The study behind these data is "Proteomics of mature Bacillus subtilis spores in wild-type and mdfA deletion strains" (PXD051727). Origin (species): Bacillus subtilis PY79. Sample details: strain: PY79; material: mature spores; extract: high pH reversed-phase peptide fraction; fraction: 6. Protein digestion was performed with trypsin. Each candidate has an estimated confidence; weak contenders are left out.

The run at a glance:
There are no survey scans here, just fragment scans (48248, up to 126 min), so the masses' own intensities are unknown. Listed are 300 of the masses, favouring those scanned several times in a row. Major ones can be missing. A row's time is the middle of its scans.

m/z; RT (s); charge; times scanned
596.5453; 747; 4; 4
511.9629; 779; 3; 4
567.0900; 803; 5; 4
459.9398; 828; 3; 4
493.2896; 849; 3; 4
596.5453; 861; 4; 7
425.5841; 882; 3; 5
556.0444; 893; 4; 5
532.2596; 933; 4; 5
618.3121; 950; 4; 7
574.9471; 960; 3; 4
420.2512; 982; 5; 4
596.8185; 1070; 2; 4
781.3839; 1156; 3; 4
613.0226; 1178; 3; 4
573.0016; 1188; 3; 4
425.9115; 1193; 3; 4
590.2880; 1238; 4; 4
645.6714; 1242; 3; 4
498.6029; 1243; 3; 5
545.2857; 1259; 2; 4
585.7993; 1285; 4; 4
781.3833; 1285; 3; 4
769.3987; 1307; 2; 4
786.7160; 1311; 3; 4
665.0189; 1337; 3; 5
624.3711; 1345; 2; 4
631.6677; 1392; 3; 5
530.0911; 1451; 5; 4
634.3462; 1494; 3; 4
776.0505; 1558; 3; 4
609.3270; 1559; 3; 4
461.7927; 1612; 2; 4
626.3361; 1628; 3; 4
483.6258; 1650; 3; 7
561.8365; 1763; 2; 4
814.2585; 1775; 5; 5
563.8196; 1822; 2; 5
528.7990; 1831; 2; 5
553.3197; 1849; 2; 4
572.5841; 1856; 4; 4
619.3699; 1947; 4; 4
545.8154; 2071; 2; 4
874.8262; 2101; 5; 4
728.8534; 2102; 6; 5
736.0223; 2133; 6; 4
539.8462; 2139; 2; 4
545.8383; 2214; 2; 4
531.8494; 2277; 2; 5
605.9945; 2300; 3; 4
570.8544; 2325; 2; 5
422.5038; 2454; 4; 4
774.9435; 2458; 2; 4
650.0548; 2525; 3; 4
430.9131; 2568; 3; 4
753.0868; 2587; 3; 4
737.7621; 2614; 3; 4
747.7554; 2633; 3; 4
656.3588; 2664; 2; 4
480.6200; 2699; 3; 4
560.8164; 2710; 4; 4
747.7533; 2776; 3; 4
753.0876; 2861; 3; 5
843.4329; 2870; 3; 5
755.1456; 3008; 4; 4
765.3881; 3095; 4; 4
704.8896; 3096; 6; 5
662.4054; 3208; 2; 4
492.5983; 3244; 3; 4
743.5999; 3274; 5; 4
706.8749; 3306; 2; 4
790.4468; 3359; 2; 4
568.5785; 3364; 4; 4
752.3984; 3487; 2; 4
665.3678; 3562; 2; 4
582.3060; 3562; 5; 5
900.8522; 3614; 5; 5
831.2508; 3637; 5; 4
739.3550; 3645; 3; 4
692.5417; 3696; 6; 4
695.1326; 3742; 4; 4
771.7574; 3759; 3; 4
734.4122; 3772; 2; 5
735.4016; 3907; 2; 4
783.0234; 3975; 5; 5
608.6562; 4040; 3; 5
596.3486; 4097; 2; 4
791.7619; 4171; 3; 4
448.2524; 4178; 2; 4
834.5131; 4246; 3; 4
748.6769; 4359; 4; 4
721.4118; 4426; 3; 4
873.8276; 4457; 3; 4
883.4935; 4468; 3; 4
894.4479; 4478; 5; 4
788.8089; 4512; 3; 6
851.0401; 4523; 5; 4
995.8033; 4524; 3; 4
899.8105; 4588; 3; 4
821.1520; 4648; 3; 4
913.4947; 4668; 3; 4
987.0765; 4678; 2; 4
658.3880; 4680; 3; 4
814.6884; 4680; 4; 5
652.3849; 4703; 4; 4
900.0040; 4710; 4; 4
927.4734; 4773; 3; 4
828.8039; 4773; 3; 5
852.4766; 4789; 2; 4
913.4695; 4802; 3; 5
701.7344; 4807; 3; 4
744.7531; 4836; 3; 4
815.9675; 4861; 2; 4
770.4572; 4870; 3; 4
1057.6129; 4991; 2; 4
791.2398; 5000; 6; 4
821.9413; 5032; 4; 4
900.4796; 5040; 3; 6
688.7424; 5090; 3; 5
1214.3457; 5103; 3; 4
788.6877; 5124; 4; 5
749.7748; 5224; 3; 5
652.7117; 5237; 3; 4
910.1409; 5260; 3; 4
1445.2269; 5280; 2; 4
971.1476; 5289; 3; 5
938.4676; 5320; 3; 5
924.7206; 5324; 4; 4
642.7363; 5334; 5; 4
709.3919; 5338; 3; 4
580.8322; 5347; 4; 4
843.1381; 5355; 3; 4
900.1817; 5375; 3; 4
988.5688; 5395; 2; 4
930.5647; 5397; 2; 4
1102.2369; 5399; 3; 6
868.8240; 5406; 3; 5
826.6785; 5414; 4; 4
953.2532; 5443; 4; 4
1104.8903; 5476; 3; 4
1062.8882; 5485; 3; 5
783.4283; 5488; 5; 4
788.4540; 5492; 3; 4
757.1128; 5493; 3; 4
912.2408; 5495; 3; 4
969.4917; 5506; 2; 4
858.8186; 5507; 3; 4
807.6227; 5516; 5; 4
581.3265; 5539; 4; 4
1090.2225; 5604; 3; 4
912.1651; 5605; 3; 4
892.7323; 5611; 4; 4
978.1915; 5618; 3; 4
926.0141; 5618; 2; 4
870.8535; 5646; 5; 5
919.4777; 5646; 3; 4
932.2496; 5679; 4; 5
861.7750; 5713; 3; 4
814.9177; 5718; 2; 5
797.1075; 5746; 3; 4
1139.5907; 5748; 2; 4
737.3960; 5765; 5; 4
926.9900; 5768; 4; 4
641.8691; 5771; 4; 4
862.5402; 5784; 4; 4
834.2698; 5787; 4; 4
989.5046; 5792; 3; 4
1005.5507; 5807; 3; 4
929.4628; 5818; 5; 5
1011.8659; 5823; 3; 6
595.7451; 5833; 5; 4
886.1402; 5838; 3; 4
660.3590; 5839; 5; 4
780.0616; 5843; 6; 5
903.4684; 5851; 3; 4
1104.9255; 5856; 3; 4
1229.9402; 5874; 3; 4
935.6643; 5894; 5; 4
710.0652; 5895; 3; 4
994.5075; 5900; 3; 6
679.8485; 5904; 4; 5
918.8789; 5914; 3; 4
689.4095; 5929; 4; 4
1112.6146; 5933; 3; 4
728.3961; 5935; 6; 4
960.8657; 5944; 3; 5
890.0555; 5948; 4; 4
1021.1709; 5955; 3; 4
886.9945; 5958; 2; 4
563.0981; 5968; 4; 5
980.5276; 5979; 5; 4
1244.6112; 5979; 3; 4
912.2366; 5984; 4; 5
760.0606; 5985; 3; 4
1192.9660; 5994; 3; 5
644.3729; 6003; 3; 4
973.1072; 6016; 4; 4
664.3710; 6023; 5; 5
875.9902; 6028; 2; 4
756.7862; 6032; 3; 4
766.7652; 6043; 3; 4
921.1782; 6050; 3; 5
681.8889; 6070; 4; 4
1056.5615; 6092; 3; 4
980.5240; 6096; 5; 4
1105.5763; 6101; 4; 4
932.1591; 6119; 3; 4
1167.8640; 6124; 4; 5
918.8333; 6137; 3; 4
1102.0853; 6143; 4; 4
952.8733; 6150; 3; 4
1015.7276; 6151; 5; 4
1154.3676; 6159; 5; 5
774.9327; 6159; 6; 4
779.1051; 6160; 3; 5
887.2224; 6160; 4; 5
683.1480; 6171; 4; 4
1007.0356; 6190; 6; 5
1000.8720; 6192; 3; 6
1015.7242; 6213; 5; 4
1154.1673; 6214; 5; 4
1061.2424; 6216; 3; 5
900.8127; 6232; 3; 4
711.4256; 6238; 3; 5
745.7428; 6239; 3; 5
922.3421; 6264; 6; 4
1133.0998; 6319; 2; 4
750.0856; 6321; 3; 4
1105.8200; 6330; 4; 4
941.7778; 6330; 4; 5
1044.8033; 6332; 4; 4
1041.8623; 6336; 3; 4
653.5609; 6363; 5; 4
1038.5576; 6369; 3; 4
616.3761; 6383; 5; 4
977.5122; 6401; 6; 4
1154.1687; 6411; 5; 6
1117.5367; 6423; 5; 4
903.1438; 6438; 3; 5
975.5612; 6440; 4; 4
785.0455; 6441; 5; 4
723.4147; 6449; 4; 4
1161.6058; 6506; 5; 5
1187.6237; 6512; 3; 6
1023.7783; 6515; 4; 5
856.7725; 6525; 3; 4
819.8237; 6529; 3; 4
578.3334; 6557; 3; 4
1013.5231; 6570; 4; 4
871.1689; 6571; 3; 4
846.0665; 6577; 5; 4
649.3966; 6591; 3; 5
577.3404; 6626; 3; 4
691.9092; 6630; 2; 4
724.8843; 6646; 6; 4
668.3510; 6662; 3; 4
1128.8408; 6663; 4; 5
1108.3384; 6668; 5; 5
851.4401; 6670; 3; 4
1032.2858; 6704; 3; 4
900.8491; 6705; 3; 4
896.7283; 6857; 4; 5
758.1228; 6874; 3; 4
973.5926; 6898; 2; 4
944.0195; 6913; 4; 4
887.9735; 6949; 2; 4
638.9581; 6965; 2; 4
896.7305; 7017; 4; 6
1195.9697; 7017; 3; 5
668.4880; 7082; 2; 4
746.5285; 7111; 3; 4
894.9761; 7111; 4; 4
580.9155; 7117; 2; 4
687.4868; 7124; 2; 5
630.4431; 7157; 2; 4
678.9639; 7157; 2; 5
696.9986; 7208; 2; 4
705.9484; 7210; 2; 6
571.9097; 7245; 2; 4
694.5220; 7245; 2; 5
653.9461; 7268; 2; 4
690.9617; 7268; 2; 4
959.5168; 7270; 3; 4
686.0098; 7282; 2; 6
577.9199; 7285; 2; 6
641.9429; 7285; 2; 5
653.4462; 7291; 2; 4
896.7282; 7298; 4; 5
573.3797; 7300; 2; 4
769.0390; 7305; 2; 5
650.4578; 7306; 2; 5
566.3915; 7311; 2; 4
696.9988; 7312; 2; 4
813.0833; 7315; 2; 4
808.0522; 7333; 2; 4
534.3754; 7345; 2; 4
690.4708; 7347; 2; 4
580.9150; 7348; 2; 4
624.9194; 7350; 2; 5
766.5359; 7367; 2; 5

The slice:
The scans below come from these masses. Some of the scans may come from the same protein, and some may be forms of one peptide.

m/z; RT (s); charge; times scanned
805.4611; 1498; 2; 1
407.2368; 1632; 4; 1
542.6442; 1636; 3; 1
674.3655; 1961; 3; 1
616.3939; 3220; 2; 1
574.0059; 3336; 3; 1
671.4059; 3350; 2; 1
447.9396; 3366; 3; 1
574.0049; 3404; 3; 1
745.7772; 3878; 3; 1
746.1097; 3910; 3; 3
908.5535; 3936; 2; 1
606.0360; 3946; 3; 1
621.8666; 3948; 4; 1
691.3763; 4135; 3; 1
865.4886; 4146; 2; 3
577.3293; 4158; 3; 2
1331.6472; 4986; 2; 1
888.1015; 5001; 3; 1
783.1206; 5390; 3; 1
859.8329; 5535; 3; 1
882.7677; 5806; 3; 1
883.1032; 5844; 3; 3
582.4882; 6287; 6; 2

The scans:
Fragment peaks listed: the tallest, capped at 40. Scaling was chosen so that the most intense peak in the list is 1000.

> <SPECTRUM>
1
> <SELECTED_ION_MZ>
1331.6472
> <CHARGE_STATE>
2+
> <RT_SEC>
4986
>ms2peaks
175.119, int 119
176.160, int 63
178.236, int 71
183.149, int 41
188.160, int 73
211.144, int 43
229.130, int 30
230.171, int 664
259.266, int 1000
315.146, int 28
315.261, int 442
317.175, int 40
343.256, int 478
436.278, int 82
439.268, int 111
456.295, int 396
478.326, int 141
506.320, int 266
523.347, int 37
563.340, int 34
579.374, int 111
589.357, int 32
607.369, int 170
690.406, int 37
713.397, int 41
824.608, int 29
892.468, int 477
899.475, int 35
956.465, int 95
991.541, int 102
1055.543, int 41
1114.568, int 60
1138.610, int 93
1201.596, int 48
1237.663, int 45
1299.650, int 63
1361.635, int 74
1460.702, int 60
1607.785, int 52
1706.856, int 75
Interpreted peaks:
* 175.12 = y1
* 456.30 = y4
* 713.40 = y6
* 899.48 = y7
* 1114.57 = y9
* 1201.60 = y10
* 1361.64 = y11
* 1460.70 = y12
* 1607.79 = y13
* 343.26 = b1
* 506.32 = b2
* 607.37 = b3
* 956.47 = b6
* 1055.54 = b7
* 229.13 = y2-17
* 439.27 = y4-17
* 589.36 = b3-18
* 690.41 = b4-64
* 892.47 = b6-64
* 991.54 = b7-64
* 1138.61 = b8-64
* 315.26 = a1
* 478.33 = a2
* 579.37 = a3
* 1299.65 = precursor-64(2+)
* 183.15 = PL-28 internal
* 211.14 = PL internal
* 315.15 = QW internal
* 230.17 = whole tag
Shortlist:
1) (tmt)-LYTM(ox)SDVFVC(cam)SSQWQEPLAR 99%

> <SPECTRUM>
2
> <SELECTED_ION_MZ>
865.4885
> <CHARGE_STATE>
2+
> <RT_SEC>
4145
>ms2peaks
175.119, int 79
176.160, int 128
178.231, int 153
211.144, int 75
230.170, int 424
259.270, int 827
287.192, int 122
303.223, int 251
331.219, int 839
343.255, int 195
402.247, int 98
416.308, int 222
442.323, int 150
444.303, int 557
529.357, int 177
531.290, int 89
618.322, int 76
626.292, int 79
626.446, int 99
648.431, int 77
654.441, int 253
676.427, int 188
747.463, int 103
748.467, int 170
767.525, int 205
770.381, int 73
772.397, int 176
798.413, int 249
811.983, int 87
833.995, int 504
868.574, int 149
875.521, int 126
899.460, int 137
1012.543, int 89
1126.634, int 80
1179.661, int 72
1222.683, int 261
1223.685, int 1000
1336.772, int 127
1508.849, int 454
Interpreted peaks:
* 175.12 = y1
* 402.25 = y4
* 531.29 = y5
* 618.32 = y6
* 331.22 = b1
* 444.30 = b2
* 654.44 = b4
* 767.53 = b5
* 868.57 = b6
* 798.41 = y8-64
* 899.46 = y9-64
* 1012.54 = y10-64
* 1222.68 = y12-64
* 303.22 = a1
* 416.31 = a2
* 626.45 = a4
* 230.17 = whole tag
Shortlist:
1) (tmt)-TLPLLTPM(ox)SEVAGR 99%
Another precursor seems to contribute: (tmt)-LVSFAQQNM(ox)GGGQF, 2+, precursor 864.93. Ions: b2 442.32, b3 529.36, b4 676.43, b5 747.46, b6 875.52

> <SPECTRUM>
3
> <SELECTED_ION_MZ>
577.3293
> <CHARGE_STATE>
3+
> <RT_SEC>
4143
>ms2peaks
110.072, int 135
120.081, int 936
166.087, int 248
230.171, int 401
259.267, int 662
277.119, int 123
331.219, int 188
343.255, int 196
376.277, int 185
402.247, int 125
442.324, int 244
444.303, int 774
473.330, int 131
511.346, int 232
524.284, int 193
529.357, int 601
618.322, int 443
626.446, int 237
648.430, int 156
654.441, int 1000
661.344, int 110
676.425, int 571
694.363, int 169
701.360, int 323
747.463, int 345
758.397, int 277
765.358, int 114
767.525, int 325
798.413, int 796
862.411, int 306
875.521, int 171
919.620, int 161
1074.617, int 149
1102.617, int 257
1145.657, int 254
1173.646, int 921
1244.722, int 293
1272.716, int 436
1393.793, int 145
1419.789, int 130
Same neutral mass as scan 2, in a different charge state and at about the same time. Recurring here: scan 2's b1, b2, b4, b5, y4 and y6.
Interpreted peaks:
* 402.25 = y4
* 618.32 = y6
* 765.36 = y7
* 862.41 = y8
* 331.22 = b1
* 444.30 = b2
* 654.44 = b4
* 767.53 = b5
* 701.36 = y7-64
* 798.41 = y8-64
* 626.45 = a4
* 230.17 = whole tag
Shortlist:
1) (tmt)-TLPLLTPM(ox)SEVAGR 99%
Another precursor seems to contribute: (tmt)-LVSFAQQNM(ox)GGGQF, 3+, precursor 576.96. Ions: y1 166.09, b2 442.32, b3 529.36, b4 676.43, b5 747.46, b6 875.52

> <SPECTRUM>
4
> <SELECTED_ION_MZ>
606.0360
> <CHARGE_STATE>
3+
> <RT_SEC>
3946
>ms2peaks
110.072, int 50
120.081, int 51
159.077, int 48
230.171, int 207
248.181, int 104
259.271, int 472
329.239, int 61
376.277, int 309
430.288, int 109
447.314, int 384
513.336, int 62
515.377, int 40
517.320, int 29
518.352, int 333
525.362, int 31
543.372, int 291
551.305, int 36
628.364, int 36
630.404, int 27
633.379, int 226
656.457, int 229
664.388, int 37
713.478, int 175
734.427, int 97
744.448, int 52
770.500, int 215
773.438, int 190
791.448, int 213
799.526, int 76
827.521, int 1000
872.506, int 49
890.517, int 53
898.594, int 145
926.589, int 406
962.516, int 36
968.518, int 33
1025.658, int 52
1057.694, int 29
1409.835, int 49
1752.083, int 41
Interpreted peaks:
* 376.28 = y1
* 447.31 = y2
* 518.35 = y3
* 633.38 = y4
* 734.43 = y5
* 791.45 = y6
* 890.52 = y7
* 329.24 = b1
* 430.29 = b2
* 543.37 = b3
* 656.46 = b4
* 713.48 = b5
* 770.50 = b6
* 827.52 = b7
* 926.59 = b8
* 1025.66 = b9
* 773.44 = y6-18
* 872.51 = y7-18
* 628.36 = y12-18(2+)
* 525.36 = b3-18
* 515.38 = a3
* 799.53 = a7
* 898.59 = a8
* 159.08 = GT internal
* 230.17 = whole tag
Shortlist:
1) (tmt)-VTIIGGGVVGTN(deam)AAK(tmt) 99%

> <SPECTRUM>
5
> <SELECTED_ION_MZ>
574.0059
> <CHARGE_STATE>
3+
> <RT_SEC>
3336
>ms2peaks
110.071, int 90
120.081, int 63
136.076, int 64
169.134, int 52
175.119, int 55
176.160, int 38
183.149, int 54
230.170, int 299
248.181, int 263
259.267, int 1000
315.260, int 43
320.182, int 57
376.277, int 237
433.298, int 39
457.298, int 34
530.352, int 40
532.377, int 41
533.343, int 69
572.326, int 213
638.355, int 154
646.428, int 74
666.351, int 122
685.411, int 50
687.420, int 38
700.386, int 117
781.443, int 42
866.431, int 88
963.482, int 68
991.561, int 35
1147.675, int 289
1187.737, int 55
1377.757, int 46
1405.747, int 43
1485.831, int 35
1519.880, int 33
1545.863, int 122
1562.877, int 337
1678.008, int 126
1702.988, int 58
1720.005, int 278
Interpreted peaks:
* 175.12 = y1
* 532.38 = y2
* 1377.76 = y10
* 457.30 = b2
* 572.33 = b3
* 685.41 = b4
* 315.26 = a1
* 1720.01 = precursor
* 230.17 = whole tag
Shortlist:
1) (tmt)-INDLLSSSEK(tmt)R 90%

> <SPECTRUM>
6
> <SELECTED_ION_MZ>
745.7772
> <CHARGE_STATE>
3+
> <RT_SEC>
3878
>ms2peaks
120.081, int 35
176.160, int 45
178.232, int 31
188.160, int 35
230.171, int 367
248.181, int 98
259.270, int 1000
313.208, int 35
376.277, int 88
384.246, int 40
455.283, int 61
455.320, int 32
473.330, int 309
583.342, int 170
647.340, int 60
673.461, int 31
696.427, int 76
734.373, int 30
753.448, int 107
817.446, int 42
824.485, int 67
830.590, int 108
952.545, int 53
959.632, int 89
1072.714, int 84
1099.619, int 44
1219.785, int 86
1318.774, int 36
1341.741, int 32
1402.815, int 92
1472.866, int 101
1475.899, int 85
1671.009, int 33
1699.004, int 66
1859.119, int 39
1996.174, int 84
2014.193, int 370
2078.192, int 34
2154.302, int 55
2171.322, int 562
Interpreted peaks:
* 376.28 = y1
* 473.33 = y2
* 830.59 = y3
* 959.63 = y4
* 1072.71 = y5
* 1219.79 = y6
* 1475.90 = y9
* 1859.12 = y13
* 647.34 = b4
* 817.45 = b6
* 455.32 = y2-18
* 384.25 = b2-64
* 455.28 = b3-64
* 583.34 = b4-64
* 696.43 = b5-64
* 753.45 = b6-64
* 824.49 = b7-64
* 952.55 = b8-64
* 1099.62 = b9-64
* 1341.74 = b11-64
* 1699.00 = b12-64
* 120.08 = Imm-F
* 230.17 = whole tag
Shortlist:
1) (tmt)-M(ox)AAQIGAQFLEK(tmt)PK(tmt) 99%

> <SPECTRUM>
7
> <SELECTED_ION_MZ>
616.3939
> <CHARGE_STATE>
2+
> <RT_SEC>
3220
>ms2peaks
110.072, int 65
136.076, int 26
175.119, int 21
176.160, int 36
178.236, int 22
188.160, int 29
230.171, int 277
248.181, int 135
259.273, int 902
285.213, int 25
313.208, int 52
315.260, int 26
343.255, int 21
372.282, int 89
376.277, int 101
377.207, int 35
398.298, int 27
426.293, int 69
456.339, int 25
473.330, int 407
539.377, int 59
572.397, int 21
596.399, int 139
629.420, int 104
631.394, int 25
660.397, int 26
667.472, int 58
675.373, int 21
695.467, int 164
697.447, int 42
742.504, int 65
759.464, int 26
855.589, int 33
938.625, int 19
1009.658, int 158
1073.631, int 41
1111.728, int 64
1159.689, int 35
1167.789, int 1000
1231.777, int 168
Interpreted peaks:
* 376.28 = y1
* 473.33 = y2
* 572.40 = y3
* 629.42 = y4
* 742.50 = y5
* 855.59 = y6
* 377.21 = b1
* 660.40 = b4
* 759.46 = b5
* 426.29 = b2-64
* 539.38 = b3-64
* 596.40 = b4-64
* 695.47 = b5-64
* 230.17 = whole tag
Shortlist:
1) (tmt)-M(ox)IIGVPK(tmt) 99%

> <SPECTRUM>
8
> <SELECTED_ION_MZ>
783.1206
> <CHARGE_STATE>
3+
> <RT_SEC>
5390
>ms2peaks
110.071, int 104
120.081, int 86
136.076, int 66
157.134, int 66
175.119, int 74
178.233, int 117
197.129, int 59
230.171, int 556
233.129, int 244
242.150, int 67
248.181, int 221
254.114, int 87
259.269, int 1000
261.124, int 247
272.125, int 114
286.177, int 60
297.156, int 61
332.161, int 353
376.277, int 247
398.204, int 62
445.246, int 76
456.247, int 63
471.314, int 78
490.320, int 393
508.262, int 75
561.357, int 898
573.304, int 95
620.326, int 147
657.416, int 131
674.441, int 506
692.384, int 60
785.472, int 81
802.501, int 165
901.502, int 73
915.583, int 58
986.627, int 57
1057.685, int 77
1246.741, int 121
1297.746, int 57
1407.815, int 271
Interpreted peaks:
* 376.28 = y1
* 490.32 = y2
* 561.36 = y3
* 674.44 = y4
* 802.50 = y5
* 915.58 = y6
* 986.63 = y7
* 1246.74 = y9
* 901.50 = b9
* 657.42 = y4-17
* 785.47 = y5-17
* 272.13 = b3-18
* 456.25 = b5-18
* 197.13 = VP internal
* 233.13 = PY-28 internal
* 242.15 = LQ internal
* 261.12 = PY internal
* 286.18 = TIA internal
* 332.16 = PYA internal
* 445.25 = PYAL internal
* 573.30 = PYALQ internal
* 136.08 = Imm-Y
* 230.17 = whole tag
Shortlist:
1) TSTIALTNVTVPYALQIANK(tmt) 90%

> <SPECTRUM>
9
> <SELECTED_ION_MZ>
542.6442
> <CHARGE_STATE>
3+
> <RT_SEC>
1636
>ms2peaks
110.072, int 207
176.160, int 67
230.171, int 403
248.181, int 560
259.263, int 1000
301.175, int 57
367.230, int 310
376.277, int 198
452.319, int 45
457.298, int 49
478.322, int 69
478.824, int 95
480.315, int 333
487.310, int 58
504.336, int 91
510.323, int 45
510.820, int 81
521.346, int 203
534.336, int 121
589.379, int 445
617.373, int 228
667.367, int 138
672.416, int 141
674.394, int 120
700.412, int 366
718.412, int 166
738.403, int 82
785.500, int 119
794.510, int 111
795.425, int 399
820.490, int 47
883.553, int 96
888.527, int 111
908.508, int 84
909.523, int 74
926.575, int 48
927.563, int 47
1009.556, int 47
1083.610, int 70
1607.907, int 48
Interpreted peaks:
* 376.28 = y1
* 504.34 = y2
* 667.37 = y3
* 738.40 = y4
* 795.43 = y5
* 908.51 = y6
* 1009.56 = y7
* 367.23 = b1
* 480.32 = b2
* 617.37 = b3
* 888.53 = b6
* 487.31 = y2-17
* 700.41 = b4-18
* 452.32 = a2
* 589.38 = a3
* 110.07 = Imm-H
* 230.17 = whole tag
Shortlist:
1) (tmt)-HLHTLGAM(diox)QK(tmt) 90%

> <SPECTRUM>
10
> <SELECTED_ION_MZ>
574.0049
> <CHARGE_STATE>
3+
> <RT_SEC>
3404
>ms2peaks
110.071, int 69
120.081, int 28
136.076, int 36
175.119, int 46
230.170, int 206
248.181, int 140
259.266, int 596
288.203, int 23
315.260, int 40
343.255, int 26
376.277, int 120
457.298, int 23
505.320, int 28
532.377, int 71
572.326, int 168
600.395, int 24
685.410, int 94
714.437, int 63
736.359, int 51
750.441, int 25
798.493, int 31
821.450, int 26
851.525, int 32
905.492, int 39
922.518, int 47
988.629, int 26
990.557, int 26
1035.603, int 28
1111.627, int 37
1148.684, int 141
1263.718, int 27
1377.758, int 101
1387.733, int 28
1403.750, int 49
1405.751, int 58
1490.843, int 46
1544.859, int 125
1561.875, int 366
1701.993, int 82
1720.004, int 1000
Same precursor as scan 5. Shared peaks include scan 5's b2, b3, b4, y1, y2 and y10.
Interpreted peaks:
* 175.12 = y1
* 532.38 = y2
* 922.52 = y6
* 1035.60 = y7
* 1148.68 = y8
* 1263.72 = y9
* 1377.76 = y10
* 343.26 = b1
* 457.30 = b2
* 572.33 = b3
* 685.41 = b4
* 798.49 = b5
* 905.49 = y6-17
* 315.26 = a1
* 1720.00 = precursor
* 230.17 = whole tag
Shortlist:
1) (tmt)-INDLLSSSEK(tmt)R 99%

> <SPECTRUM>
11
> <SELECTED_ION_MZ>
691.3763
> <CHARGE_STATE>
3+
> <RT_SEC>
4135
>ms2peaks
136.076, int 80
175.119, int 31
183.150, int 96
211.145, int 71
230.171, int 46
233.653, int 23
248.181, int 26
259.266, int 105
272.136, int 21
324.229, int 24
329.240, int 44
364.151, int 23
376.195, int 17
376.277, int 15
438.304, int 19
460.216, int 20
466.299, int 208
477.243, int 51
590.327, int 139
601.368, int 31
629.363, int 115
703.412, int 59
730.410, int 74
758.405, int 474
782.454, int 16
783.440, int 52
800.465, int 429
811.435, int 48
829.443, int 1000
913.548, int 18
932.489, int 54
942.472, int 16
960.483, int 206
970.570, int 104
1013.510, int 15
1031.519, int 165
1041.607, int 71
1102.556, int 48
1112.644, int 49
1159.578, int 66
Interpreted peaks:
* 175.12 = y1
* 376.20 = y3
* 477.24 = y4
* 590.33 = y5
* 703.41 = y6
* 800.47 = y7
* 913.55 = y8
* 970.57 = y9
* 1041.61 = y10
* 1112.64 = y11
* 329.24 = b1
* 466.30 = b2
* 233.65 = b2(2+)
* 629.36 = b3
* 758.41 = b4
* 829.44 = b5
* 960.48 = b6
* 1031.52 = b7
* 1102.56 = b8
* 1159.58 = b9
* 272.14 = y2-17
* 460.22 = y4-17
* 782.45 = y7-18
* 783.44 = y7-17
* 811.44 = b5-18
* 942.47 = b6-18
* 1013.51 = b7-18
* 438.30 = a2
* 601.37 = a3
* 730.41 = a4
* 932.49 = a6
* 183.15 = LP-28 internal
* 211.15 = LP internal
* 324.23 = LPI internal
* 364.15 = YEA internal
* 136.08 = Imm-Y
* 230.17 = whole tag
Shortlist:
1) (tmt)-VHYEAMAAGLPIITSNR 99%

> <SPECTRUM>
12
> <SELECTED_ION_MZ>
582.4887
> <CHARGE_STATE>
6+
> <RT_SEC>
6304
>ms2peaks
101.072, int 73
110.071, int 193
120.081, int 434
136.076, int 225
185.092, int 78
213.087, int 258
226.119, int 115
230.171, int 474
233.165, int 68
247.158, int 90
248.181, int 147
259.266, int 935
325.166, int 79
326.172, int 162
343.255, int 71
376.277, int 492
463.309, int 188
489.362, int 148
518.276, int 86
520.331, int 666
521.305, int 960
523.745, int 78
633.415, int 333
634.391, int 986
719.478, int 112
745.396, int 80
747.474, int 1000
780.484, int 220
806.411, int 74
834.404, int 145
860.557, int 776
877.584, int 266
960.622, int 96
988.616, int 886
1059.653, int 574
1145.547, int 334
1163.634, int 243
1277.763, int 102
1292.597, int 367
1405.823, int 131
Interpreted peaks:
* 376.28 = y1
* 463.31 = y2
* 520.33 = y3
* 633.42 = y4
* 780.48 = y5
* 521.31 = b3
* 634.39 = b4
* 747.47 = b5
* 860.56 = b6
* 988.62 = b7
* 1059.65 = b8
* 719.48 = a5
* 960.62 = a7
* 185.09 = PD-28 internal
* 213.09 = PD internal
* 326.17 = LPD internal
* 101.07 = Imm-Q
* 110.07 = Imm-H
* 120.08 = Imm-F
* 230.17 = whole tag
Shortlist:
1) (tmt)-GPHILLQALPDIIEEHPDVM(ox)M(ox)VFIGSK(tmt) 90%

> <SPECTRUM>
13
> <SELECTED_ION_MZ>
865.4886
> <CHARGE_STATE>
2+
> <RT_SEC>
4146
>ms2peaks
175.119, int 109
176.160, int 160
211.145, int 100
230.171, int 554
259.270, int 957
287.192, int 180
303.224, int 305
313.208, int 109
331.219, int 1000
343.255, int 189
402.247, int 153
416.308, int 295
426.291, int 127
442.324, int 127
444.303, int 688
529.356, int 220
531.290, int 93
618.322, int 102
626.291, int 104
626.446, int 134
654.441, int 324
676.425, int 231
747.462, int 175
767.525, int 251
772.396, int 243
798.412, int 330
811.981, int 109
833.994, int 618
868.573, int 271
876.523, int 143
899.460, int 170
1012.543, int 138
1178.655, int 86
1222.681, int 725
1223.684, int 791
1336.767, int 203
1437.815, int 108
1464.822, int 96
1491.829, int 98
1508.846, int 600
Same precursor as scan 2 and at about the same time. Recurring here: scan 2's b2, b4, b5, b6, y1, y4, y5 and y6.
Interpreted peaks:
* 175.12 = y1
* 402.25 = y4
* 531.29 = y5
* 618.32 = y6
* 331.22 = b1
* 444.30 = b2
* 654.44 = b4
* 767.53 = b5
* 868.57 = b6
* 798.41 = y8-64
* 899.46 = y9-64
* 1012.54 = y10-64
* 1222.68 = y12-64
* 426.29 = b2-18
* 303.22 = a1
* 416.31 = a2
* 626.45 = a4
* 230.17 = whole tag
* 1223.68 = y12-64 13C
Shortlist:
1) (tmt)-TLPLLTPM(ox)SEVAGR 99%

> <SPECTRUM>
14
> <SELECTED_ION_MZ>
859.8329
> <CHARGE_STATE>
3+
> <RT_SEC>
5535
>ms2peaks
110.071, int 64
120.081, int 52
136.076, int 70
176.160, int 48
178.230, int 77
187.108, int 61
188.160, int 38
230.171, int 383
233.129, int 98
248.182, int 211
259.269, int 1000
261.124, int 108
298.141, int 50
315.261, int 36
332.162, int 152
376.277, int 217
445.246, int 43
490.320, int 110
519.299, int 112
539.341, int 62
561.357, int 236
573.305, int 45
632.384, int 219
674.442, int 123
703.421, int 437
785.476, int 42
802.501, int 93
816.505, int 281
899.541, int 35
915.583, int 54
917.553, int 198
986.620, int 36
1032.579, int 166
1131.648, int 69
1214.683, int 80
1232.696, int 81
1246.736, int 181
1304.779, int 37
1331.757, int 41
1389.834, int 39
Relative to scan 8, the neutral mass is about 230.14 Da heavier. The peaks in common include scan 8's y1, y2, y3, y4, y5, y6, y7 and y9. Moved by the same mass: scan 8's b9 to 1131.65.
Interpreted peaks:
* 376.28 = y1
* 490.32 = y2
* 561.36 = y3
* 674.44 = y4
* 802.50 = y5
* 915.58 = y6
* 986.62 = y7
* 1246.74 = y9
* 519.30 = b3
* 632.38 = b4
* 703.42 = b5
* 816.51 = b6
* 917.55 = b7
* 1032.58 = b8
* 1131.65 = b9
* 1232.70 = b10
* 1331.76 = b11
* 785.48 = y5-17
* 899.54 = b7-18
* 1214.68 = b10-18
* 233.13 = PY-28 internal
* 261.12 = PY internal
* 332.16 = PYA internal
* 445.25 = PYAL internal
* 573.31 = PYALQ internal
* 136.08 = Imm-Y
* 230.17 = whole tag
Shortlist:
1) (tmt)-TSTIALTN(deam)VTVPYALQIANK(tmt) 99%

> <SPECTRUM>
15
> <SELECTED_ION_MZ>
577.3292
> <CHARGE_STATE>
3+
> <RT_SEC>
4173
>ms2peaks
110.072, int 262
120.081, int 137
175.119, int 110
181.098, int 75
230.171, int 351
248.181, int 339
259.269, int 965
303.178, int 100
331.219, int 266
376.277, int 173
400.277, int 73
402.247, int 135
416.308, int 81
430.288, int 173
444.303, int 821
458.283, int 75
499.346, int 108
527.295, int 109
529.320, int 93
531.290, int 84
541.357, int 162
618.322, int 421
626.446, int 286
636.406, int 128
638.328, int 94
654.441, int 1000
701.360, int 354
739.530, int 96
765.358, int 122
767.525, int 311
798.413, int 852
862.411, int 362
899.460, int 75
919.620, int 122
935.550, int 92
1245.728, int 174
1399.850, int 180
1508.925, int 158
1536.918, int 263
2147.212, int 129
Same precursor as scan 3. Shared peaks include that scan's b1, b2, b4, b5, y4, y6, y7 and y8.
Interpreted peaks:
* 175.12 = y1
* 303.18 = y3
* 402.25 = y4
* 531.29 = y5
* 618.32 = y6
* 765.36 = y7
* 862.41 = y8
* 331.22 = b1
* 444.30 = b2
* 541.36 = b3
* 654.44 = b4
* 767.53 = b5
* 701.36 = y7-64
* 798.41 = y8-64
* 899.46 = y9-64
* 416.31 = a2
* 626.45 = a4
* 739.53 = a5
* 230.17 = whole tag
Shortlist:
1) (tmt)-TLPLLTPM(ox)SEVAGR 99%

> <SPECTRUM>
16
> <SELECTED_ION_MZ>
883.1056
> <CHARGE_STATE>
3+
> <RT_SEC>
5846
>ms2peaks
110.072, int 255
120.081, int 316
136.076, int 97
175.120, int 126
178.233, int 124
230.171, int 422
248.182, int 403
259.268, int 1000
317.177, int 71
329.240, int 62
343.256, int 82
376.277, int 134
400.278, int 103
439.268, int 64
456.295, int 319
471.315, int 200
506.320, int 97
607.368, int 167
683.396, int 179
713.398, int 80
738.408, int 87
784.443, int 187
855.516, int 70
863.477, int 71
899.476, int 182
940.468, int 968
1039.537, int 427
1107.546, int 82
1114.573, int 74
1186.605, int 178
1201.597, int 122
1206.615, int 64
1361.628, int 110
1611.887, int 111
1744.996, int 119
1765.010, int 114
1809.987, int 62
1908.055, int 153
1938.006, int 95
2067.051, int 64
Interpreted peaks:
* 175.12 = y1
* 456.30 = y4
* 713.40 = y6
* 899.48 = y7
* 1114.57 = y9
* 1201.60 = y10
* 1361.63 = y11
* 343.26 = b1
* 506.32 = b2
* 607.37 = b3
* 738.41 = b4
* 940.47 = b6
* 1039.54 = b7
* 1186.61 = b8
* 439.27 = y4-17
* 120.08 = Imm-F
* 136.08 = Imm-Y
* 230.17 = whole tag
Shortlist:
1) (tmt)-LYTMSDVFVC(cam)SSQWQEPLAR selected as M+1 99%

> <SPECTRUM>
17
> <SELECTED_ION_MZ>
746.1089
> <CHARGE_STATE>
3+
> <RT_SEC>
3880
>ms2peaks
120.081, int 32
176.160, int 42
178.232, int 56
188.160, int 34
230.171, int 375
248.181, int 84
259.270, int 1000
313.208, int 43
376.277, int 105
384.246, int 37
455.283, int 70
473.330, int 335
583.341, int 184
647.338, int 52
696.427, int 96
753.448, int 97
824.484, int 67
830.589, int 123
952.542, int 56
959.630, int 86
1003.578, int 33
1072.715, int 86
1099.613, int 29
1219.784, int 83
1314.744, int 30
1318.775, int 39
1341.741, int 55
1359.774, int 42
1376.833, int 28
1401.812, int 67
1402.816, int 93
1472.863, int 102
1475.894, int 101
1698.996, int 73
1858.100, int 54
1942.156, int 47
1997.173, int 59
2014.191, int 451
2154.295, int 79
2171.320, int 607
Interpreted peaks:
* 376.28 = y1
* 473.33 = y2
* 830.59 = y3
* 959.63 = y4
* 1072.72 = y5
* 1219.78 = y6
* 1475.89 = y9
* 647.34 = b4
* 384.25 = b2-64
* 455.28 = b3-64
* 583.34 = b4-64
* 696.43 = b5-64
* 753.45 = b6-64
* 824.48 = b7-64
* 952.54 = b8-64
* 1099.61 = b9-64
* 1341.74 = b11-64
* 1699.00 = b12-64
* 120.08 = Imm-F
* 230.17 = whole tag
Shortlist:
1) (tmt)-M(ox)AAQIGAQFLEK(tmt)PK(tmt) selected as M+1 90%

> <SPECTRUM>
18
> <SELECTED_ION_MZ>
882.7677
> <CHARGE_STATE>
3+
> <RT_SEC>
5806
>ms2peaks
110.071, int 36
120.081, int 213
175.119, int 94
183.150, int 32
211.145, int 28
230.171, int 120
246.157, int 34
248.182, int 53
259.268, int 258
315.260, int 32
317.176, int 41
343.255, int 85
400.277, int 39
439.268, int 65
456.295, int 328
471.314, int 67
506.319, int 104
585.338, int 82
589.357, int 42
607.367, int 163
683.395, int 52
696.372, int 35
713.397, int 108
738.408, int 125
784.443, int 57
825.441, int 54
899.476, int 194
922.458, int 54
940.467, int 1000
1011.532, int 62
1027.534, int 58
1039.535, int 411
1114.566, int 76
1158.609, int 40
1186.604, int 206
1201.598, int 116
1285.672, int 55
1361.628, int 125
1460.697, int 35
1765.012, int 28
Relative to scan 1, this peptide measures about 16.00 Da lighter. Recurring here: scan 1's y1, y4, y6, y7, y9, y10, y11 and y12. Shifted by that mass: scan 1's b6 to 940.47, b7 to 1039.54.
Interpreted peaks:
* 175.12 = y1
* 246.16 = y2
* 456.30 = y4
* 585.34 = y5
* 713.40 = y6
* 899.48 = y7
* 1027.53 = y8
* 1114.57 = y9
* 1201.60 = y10
* 1361.63 = y11
* 1460.70 = y12
* 343.26 = b1
* 506.32 = b2
* 607.37 = b3
* 738.41 = b4
* 825.44 = b5
* 940.47 = b6
* 1039.54 = b7
* 1186.60 = b8
* 1285.67 = b9
* 439.27 = y4-17
* 696.37 = y6-17
* 589.36 = b3-18
* 922.46 = b6-18
* 315.26 = a1
* 1158.61 = a8
* 183.15 = PL-28 internal
* 211.15 = PL internal
* 120.08 = Imm-F
* 230.17 = whole tag
Shortlist:
1) (tmt)-LYTMSDVFVC(cam)SSQWQEPLAR 99%

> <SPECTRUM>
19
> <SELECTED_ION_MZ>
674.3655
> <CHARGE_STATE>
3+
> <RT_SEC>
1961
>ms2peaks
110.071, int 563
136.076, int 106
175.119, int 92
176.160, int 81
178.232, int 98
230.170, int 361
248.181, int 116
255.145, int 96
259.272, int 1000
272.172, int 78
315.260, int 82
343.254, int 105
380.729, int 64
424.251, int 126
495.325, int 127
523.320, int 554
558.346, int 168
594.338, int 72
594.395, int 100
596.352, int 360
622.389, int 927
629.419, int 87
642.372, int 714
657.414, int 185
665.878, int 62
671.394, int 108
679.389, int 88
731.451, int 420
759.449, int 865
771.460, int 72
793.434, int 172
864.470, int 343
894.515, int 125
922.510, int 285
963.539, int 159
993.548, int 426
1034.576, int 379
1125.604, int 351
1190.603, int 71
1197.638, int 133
Interpreted peaks:
* 175.12 = y1
* 272.17 = y2
* 596.35 = y6
* 424.25 = b2
* 523.32 = b3
* 622.39 = b4
* 759.45 = b5
* 922.51 = b6
* 993.55 = b7
* 255.15 = y2-17
* 679.39 = y7-64
* 793.43 = y8-64
* 864.47 = y9-64
* 963.54 = y10-64
* 1034.58 = y11-64
* 1197.64 = y12-64
* 495.33 = a3
* 594.40 = a4
* 731.45 = a5
* 894.52 = a6
* 110.07 = Imm-H
* 136.08 = Imm-Y
* 230.17 = whole tag
Shortlist:
1) (tmt)-HGVVHYAVANM(ox)PGAVPR selected as M+1 98%

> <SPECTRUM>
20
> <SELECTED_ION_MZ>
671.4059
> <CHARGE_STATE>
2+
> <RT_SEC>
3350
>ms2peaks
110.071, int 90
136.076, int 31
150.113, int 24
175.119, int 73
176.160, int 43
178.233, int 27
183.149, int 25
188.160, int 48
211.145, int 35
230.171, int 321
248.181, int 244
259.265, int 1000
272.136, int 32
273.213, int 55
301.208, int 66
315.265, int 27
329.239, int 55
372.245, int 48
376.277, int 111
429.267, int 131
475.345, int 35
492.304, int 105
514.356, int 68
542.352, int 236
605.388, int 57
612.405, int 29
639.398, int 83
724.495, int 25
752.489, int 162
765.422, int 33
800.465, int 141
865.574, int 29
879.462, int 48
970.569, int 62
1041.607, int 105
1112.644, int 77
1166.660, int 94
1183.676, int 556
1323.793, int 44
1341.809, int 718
Against scan 11, the neutral mass is about 730.31 Da lighter. Shared peaks include that scan's y1, y7, y9 and y10. Moved by the same mass: scan 11's b7 to 301.21 (b1 here), b8 to 372.25 (b2 here), b9 to 429.27 (b3 here).
Interpreted peaks:
* 175.12 = y1
* 800.47 = y7
* 970.57 = y9
* 1041.61 = y10
* 301.21 = b1
* 372.25 = b2
* 429.27 = b3
* 542.35 = b4
* 639.40 = b5
* 752.49 = b6
* 865.57 = b7
* 272.14 = y2-17
* 273.21 = a1
* 514.36 = a4
* 724.50 = a6
* 1341.81 = precursor
* 230.17 = whole tag
Shortlist:
1) (tmt)-AAGLPIITSNR 99%

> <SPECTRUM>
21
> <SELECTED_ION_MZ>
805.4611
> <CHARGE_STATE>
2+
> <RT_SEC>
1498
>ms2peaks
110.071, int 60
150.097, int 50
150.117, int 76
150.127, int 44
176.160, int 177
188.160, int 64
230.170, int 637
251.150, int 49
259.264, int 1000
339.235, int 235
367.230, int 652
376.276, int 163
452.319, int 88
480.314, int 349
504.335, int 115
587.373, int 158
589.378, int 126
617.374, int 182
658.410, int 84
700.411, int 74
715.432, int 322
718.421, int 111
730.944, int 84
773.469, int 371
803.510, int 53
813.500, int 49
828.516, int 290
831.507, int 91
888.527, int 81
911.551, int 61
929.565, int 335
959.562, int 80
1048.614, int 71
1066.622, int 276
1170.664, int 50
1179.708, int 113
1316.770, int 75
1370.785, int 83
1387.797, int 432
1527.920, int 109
Relative to scan 9, this peptide measures about 16.00 Da lighter. The peaks in common include scan 9's b1, b2, b3, b6, y1 and y2.
Interpreted peaks:
* 376.28 = y1
* 504.34 = y2
* 367.23 = b1
* 480.31 = b2
* 617.37 = b3
* 718.42 = b4
* 831.51 = b5
* 888.53 = b6
* 959.56 = b7
* 587.37 = y3-64
* 658.41 = y4-64
* 715.43 = y5-64
* 828.52 = y6-64
* 929.57 = y7-64
* 1066.62 = y8-64
* 1179.71 = y9-64
* 700.41 = b4-18
* 813.50 = b5-18
* 1170.66 = b9-64
* 339.24 = a1
* 452.32 = a2
* 589.38 = a3
* 803.51 = a5
* 773.47 = precursor-64(2+)
* 110.07 = Imm-H
* 230.17 = whole tag
Shortlist:
1) (tmt)-HLHTLGAM(ox)QK(tmt) 90%

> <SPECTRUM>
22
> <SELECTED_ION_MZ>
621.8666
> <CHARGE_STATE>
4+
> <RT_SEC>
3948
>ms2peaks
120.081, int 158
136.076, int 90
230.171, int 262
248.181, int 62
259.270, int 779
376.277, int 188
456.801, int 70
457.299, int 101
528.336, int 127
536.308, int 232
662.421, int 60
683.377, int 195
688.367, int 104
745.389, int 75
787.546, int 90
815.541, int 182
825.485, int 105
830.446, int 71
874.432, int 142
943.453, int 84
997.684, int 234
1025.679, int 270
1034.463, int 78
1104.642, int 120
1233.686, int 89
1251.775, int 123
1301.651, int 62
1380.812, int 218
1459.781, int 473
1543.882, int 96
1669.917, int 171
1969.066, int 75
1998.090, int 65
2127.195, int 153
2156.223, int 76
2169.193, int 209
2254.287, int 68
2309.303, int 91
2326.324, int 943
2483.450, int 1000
Interpreted peaks:
* 376.28 = y1
* 1104.64 = y6
* 1233.69 = y7
* 1459.78 = y9
* 1669.92 = y11
* 2156.22 = y13
* 815.54 = b3
* 456.80 = b4(2+)
* 1025.68 = b5
* 1251.78 = b7
* 1380.81 = b8
* 1543.88 = b9
* 662.42 = y3-17
* 825.49 = y4-17
* 787.55 = a3
* 997.68 = a5
* 120.08 = Imm-F
* 136.08 = Imm-Y
* 230.17 = whole tag
Shortlist:
1) (tmt)-VK(tmt)EPLPEEYVYFRK(tmt) 99%

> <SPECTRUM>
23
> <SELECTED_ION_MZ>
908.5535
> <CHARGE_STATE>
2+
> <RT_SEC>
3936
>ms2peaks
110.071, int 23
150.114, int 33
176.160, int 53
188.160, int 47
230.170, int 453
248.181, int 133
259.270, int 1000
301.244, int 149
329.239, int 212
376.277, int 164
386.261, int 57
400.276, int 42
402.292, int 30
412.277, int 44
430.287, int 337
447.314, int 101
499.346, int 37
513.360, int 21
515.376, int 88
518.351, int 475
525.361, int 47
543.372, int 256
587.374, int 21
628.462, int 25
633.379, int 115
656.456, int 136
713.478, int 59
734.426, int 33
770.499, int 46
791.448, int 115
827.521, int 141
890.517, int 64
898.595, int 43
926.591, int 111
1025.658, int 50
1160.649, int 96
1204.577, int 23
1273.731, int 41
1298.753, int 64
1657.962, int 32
The same neutral mass as scan 4, in a different charge state and at about the same time. Shared peaks include that scan's b9, y1, y2, y3, y4, y5, y6 and y7.
Interpreted peaks:
* 376.28 = y1
* 447.31 = y2
* 518.35 = y3
* 633.38 = y4
* 734.43 = y5
* 791.45 = y6
* 890.52 = y7
* 1160.65 = y11
* 1273.73 = y12
* 329.24 = b1
* 430.29 = b2
* 543.37 = b3
* 656.46 = b4
* 713.48 = b5
* 770.50 = b6
* 827.52 = b7
* 926.59 = b8
* 1025.66 = b9
* 1298.75 = b12
* 412.28 = b2-18
* 525.36 = b3-18
* 301.24 = a1
* 402.29 = a2
* 515.38 = a3
* 628.46 = a4
* 898.60 = a8
* 230.17 = whole tag
Shortlist:
1) (tmt)-VTIIGGGVVGTN(deam)AAK(tmt) 99%

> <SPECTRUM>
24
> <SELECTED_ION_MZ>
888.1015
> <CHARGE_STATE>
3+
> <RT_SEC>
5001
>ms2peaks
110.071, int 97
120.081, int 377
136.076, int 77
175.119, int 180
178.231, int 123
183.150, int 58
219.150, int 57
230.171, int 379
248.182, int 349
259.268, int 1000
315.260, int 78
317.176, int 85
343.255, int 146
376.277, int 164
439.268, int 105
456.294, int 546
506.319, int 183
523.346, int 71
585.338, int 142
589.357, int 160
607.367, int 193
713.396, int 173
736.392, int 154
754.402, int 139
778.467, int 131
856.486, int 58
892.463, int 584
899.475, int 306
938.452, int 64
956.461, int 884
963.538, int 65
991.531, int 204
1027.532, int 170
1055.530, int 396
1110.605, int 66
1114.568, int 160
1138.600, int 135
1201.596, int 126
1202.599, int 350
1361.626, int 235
Same neutral mass as scan 1, at another charge and at about the same time. Shared peaks include scan 1's b7, y1, y4, y6, y7, y9, y10 and y11.
Interpreted peaks:
* 175.12 = y1
* 456.29 = y4
* 585.34 = y5
* 713.40 = y6
* 899.48 = y7
* 1027.53 = y8
* 1114.57 = y9
* 1201.60 = y10
* 1361.63 = y11
* 343.26 = b1
* 506.32 = b2
* 607.37 = b3
* 754.40 = b4
* 956.46 = b6
* 1055.53 = b7
* 1202.60 = b8
* 439.27 = y4-17
* 589.36 = b3-18
* 736.39 = b4-18
* 892.46 = b6-64
* 938.45 = b6-18
* 991.53 = b7-64
* 1138.60 = b8-64
* 315.26 = a1
* 120.08 = Imm-F
* 136.08 = Imm-Y
* 230.17 = whole tag
Shortlist:
1) (tmt)-LYTM(ox)SDVFVC(cam)SSQWQEPLAR 99%

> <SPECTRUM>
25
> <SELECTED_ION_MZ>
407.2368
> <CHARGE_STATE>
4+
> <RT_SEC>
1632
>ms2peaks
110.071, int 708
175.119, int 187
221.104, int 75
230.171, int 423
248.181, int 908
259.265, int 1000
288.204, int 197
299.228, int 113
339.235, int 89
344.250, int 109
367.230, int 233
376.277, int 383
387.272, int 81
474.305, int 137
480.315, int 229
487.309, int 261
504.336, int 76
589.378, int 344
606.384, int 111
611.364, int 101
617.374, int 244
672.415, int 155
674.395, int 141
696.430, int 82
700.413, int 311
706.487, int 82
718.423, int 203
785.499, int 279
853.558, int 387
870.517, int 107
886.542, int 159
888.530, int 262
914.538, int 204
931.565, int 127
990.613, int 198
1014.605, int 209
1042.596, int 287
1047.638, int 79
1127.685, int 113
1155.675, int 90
The same neutral mass as scan 9, in a different charge state and at about the same time. Recurring here: scan 9's b1, b2, b3, b6, y1 and y2.
Interpreted peaks:
* 376.28 = y1
* 504.34 = y2
* 367.23 = b1
* 480.32 = b2
* 617.37 = b3
* 718.42 = b4
* 888.53 = b6
* 487.31 = y2-17
* 700.41 = b4-18
* 870.52 = b6-18
* 339.24 = a1
* 589.38 = a3
* 110.07 = Imm-H
* 230.17 = whole tag
Shortlist:
1) (tmt)-HLHTLGAM(diox)QK(tmt) 90%

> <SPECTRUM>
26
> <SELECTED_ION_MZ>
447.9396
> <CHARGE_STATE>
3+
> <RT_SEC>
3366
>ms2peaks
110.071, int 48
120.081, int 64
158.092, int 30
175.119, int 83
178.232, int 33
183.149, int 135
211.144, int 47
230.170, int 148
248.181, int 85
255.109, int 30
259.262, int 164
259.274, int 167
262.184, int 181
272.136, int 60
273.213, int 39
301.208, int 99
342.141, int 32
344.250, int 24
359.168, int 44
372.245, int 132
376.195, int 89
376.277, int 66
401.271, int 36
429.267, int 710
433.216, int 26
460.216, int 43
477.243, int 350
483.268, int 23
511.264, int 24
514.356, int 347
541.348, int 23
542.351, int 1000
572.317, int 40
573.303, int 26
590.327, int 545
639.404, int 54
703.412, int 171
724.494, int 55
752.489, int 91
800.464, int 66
Same neutral mass as scan 20, in a different charge state and at about the same time. Recurring here: that scan's b1, b2, b3, b4, b5, b6, y1 and y7.
Interpreted peaks:
* 175.12 = y1
* 376.20 = y3
* 477.24 = y4
* 590.33 = y5
* 703.41 = y6
* 800.46 = y7
* 301.21 = b1
* 372.25 = b2
* 429.27 = b3
* 542.35 = b4
* 639.40 = b5
* 752.49 = b6
* 158.09 = y1-17
* 272.14 = y2-17
* 359.17 = y3-17
* 460.22 = y4-17
* 572.32 = y5-18
* 573.30 = y5-17
* 273.21 = a1
* 344.25 = a2
* 401.27 = a3
* 514.36 = a4
* 724.49 = a6
* 183.15 = LP-28 internal
* 211.14 = LP internal
* 230.17 = whole tag
Shortlist:
1) (tmt)-AAGLPIITSNR 99%

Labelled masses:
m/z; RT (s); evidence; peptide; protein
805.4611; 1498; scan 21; (tmt)-HLHTLGAM(ox)QK(tmt); cotSA
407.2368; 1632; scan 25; (tmt)-HLHTLGAM(diox)QK(tmt); cotSA
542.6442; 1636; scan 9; (tmt)-HLHTLGAM(diox)QK(tmt); cotSA
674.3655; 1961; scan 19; (tmt)-HGVVHYAVANM(ox)PGAVPR selected as M+1; ald
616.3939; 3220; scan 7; (tmt)-M(ox)IIGVPK(tmt); ald
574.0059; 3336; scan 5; (tmt)-INDLLSSSEK(tmt)R; cotSA
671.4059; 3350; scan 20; (tmt)-AAGLPIITSNR; cotSA
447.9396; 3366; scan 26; (tmt)-AAGLPIITSNR; cotSA
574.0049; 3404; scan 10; (tmt)-INDLLSSSEK(tmt)R; cotSA
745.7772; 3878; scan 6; (tmt)-M(ox)AAQIGAQFLEK(tmt)PK(tmt); ald
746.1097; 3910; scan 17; (tmt)-M(ox)AAQIGAQFLEK(tmt)PK(tmt) selected as M+1; ald
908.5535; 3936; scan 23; (tmt)-VTIIGGGVVGTN(deam)AAK(tmt); ald
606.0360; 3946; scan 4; (tmt)-VTIIGGGVVGTN(deam)AAK(tmt); ald
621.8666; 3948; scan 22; (tmt)-VK(tmt)EPLPEEYVYFRK(tmt); ald
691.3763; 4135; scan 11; (tmt)-VHYEAMAAGLPIITSNR; cotSA
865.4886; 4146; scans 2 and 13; (tmt)-TLPLLTPM(ox)SEVAGR; ald
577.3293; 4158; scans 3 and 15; (tmt)-TLPLLTPM(ox)SEVAGR; ald
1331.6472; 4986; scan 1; (tmt)-LYTM(ox)SDVFVC(cam)SSQWQEPLAR; cotSA
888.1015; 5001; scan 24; (tmt)-LYTM(ox)SDVFVC(cam)SSQWQEPLAR; cotSA
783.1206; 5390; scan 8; TSTIALTNVTVPYALQIANK(tmt); ald
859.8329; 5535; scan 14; (tmt)-TSTIALTN(deam)VTVPYALQIANK(tmt); ald
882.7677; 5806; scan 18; (tmt)-LYTMSDVFVC(cam)SSQWQEPLAR; cotSA
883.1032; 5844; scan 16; (tmt)-LYTMSDVFVC(cam)SSQWQEPLAR selected as M+1; cotSA
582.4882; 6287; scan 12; (tmt)-GPHILLQALPDIIEEHPDVM(ox)M(ox)VFIGSK(tmt); cotSA

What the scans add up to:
- Scans 1, 5, 9, 10, 11, 12, 16, 18, 20, 21, 24, 25 and 26: 6 peptides of Spore coat protein SA (cotSA, P46915). These scans cover residues 205-231, 244-253, 270-306 and 335-345 of its 377 residues.
- Scans 2, 3, 4, 6, 7, 8, 13, 14, 15, 17, 19, 22 and 23: 7 peptides of Alanine dehydrogenase (ald, Q08352). These scans cover residues 1-7, 73-86, 124-151, 169-183 and 290-326 of its 378 residues.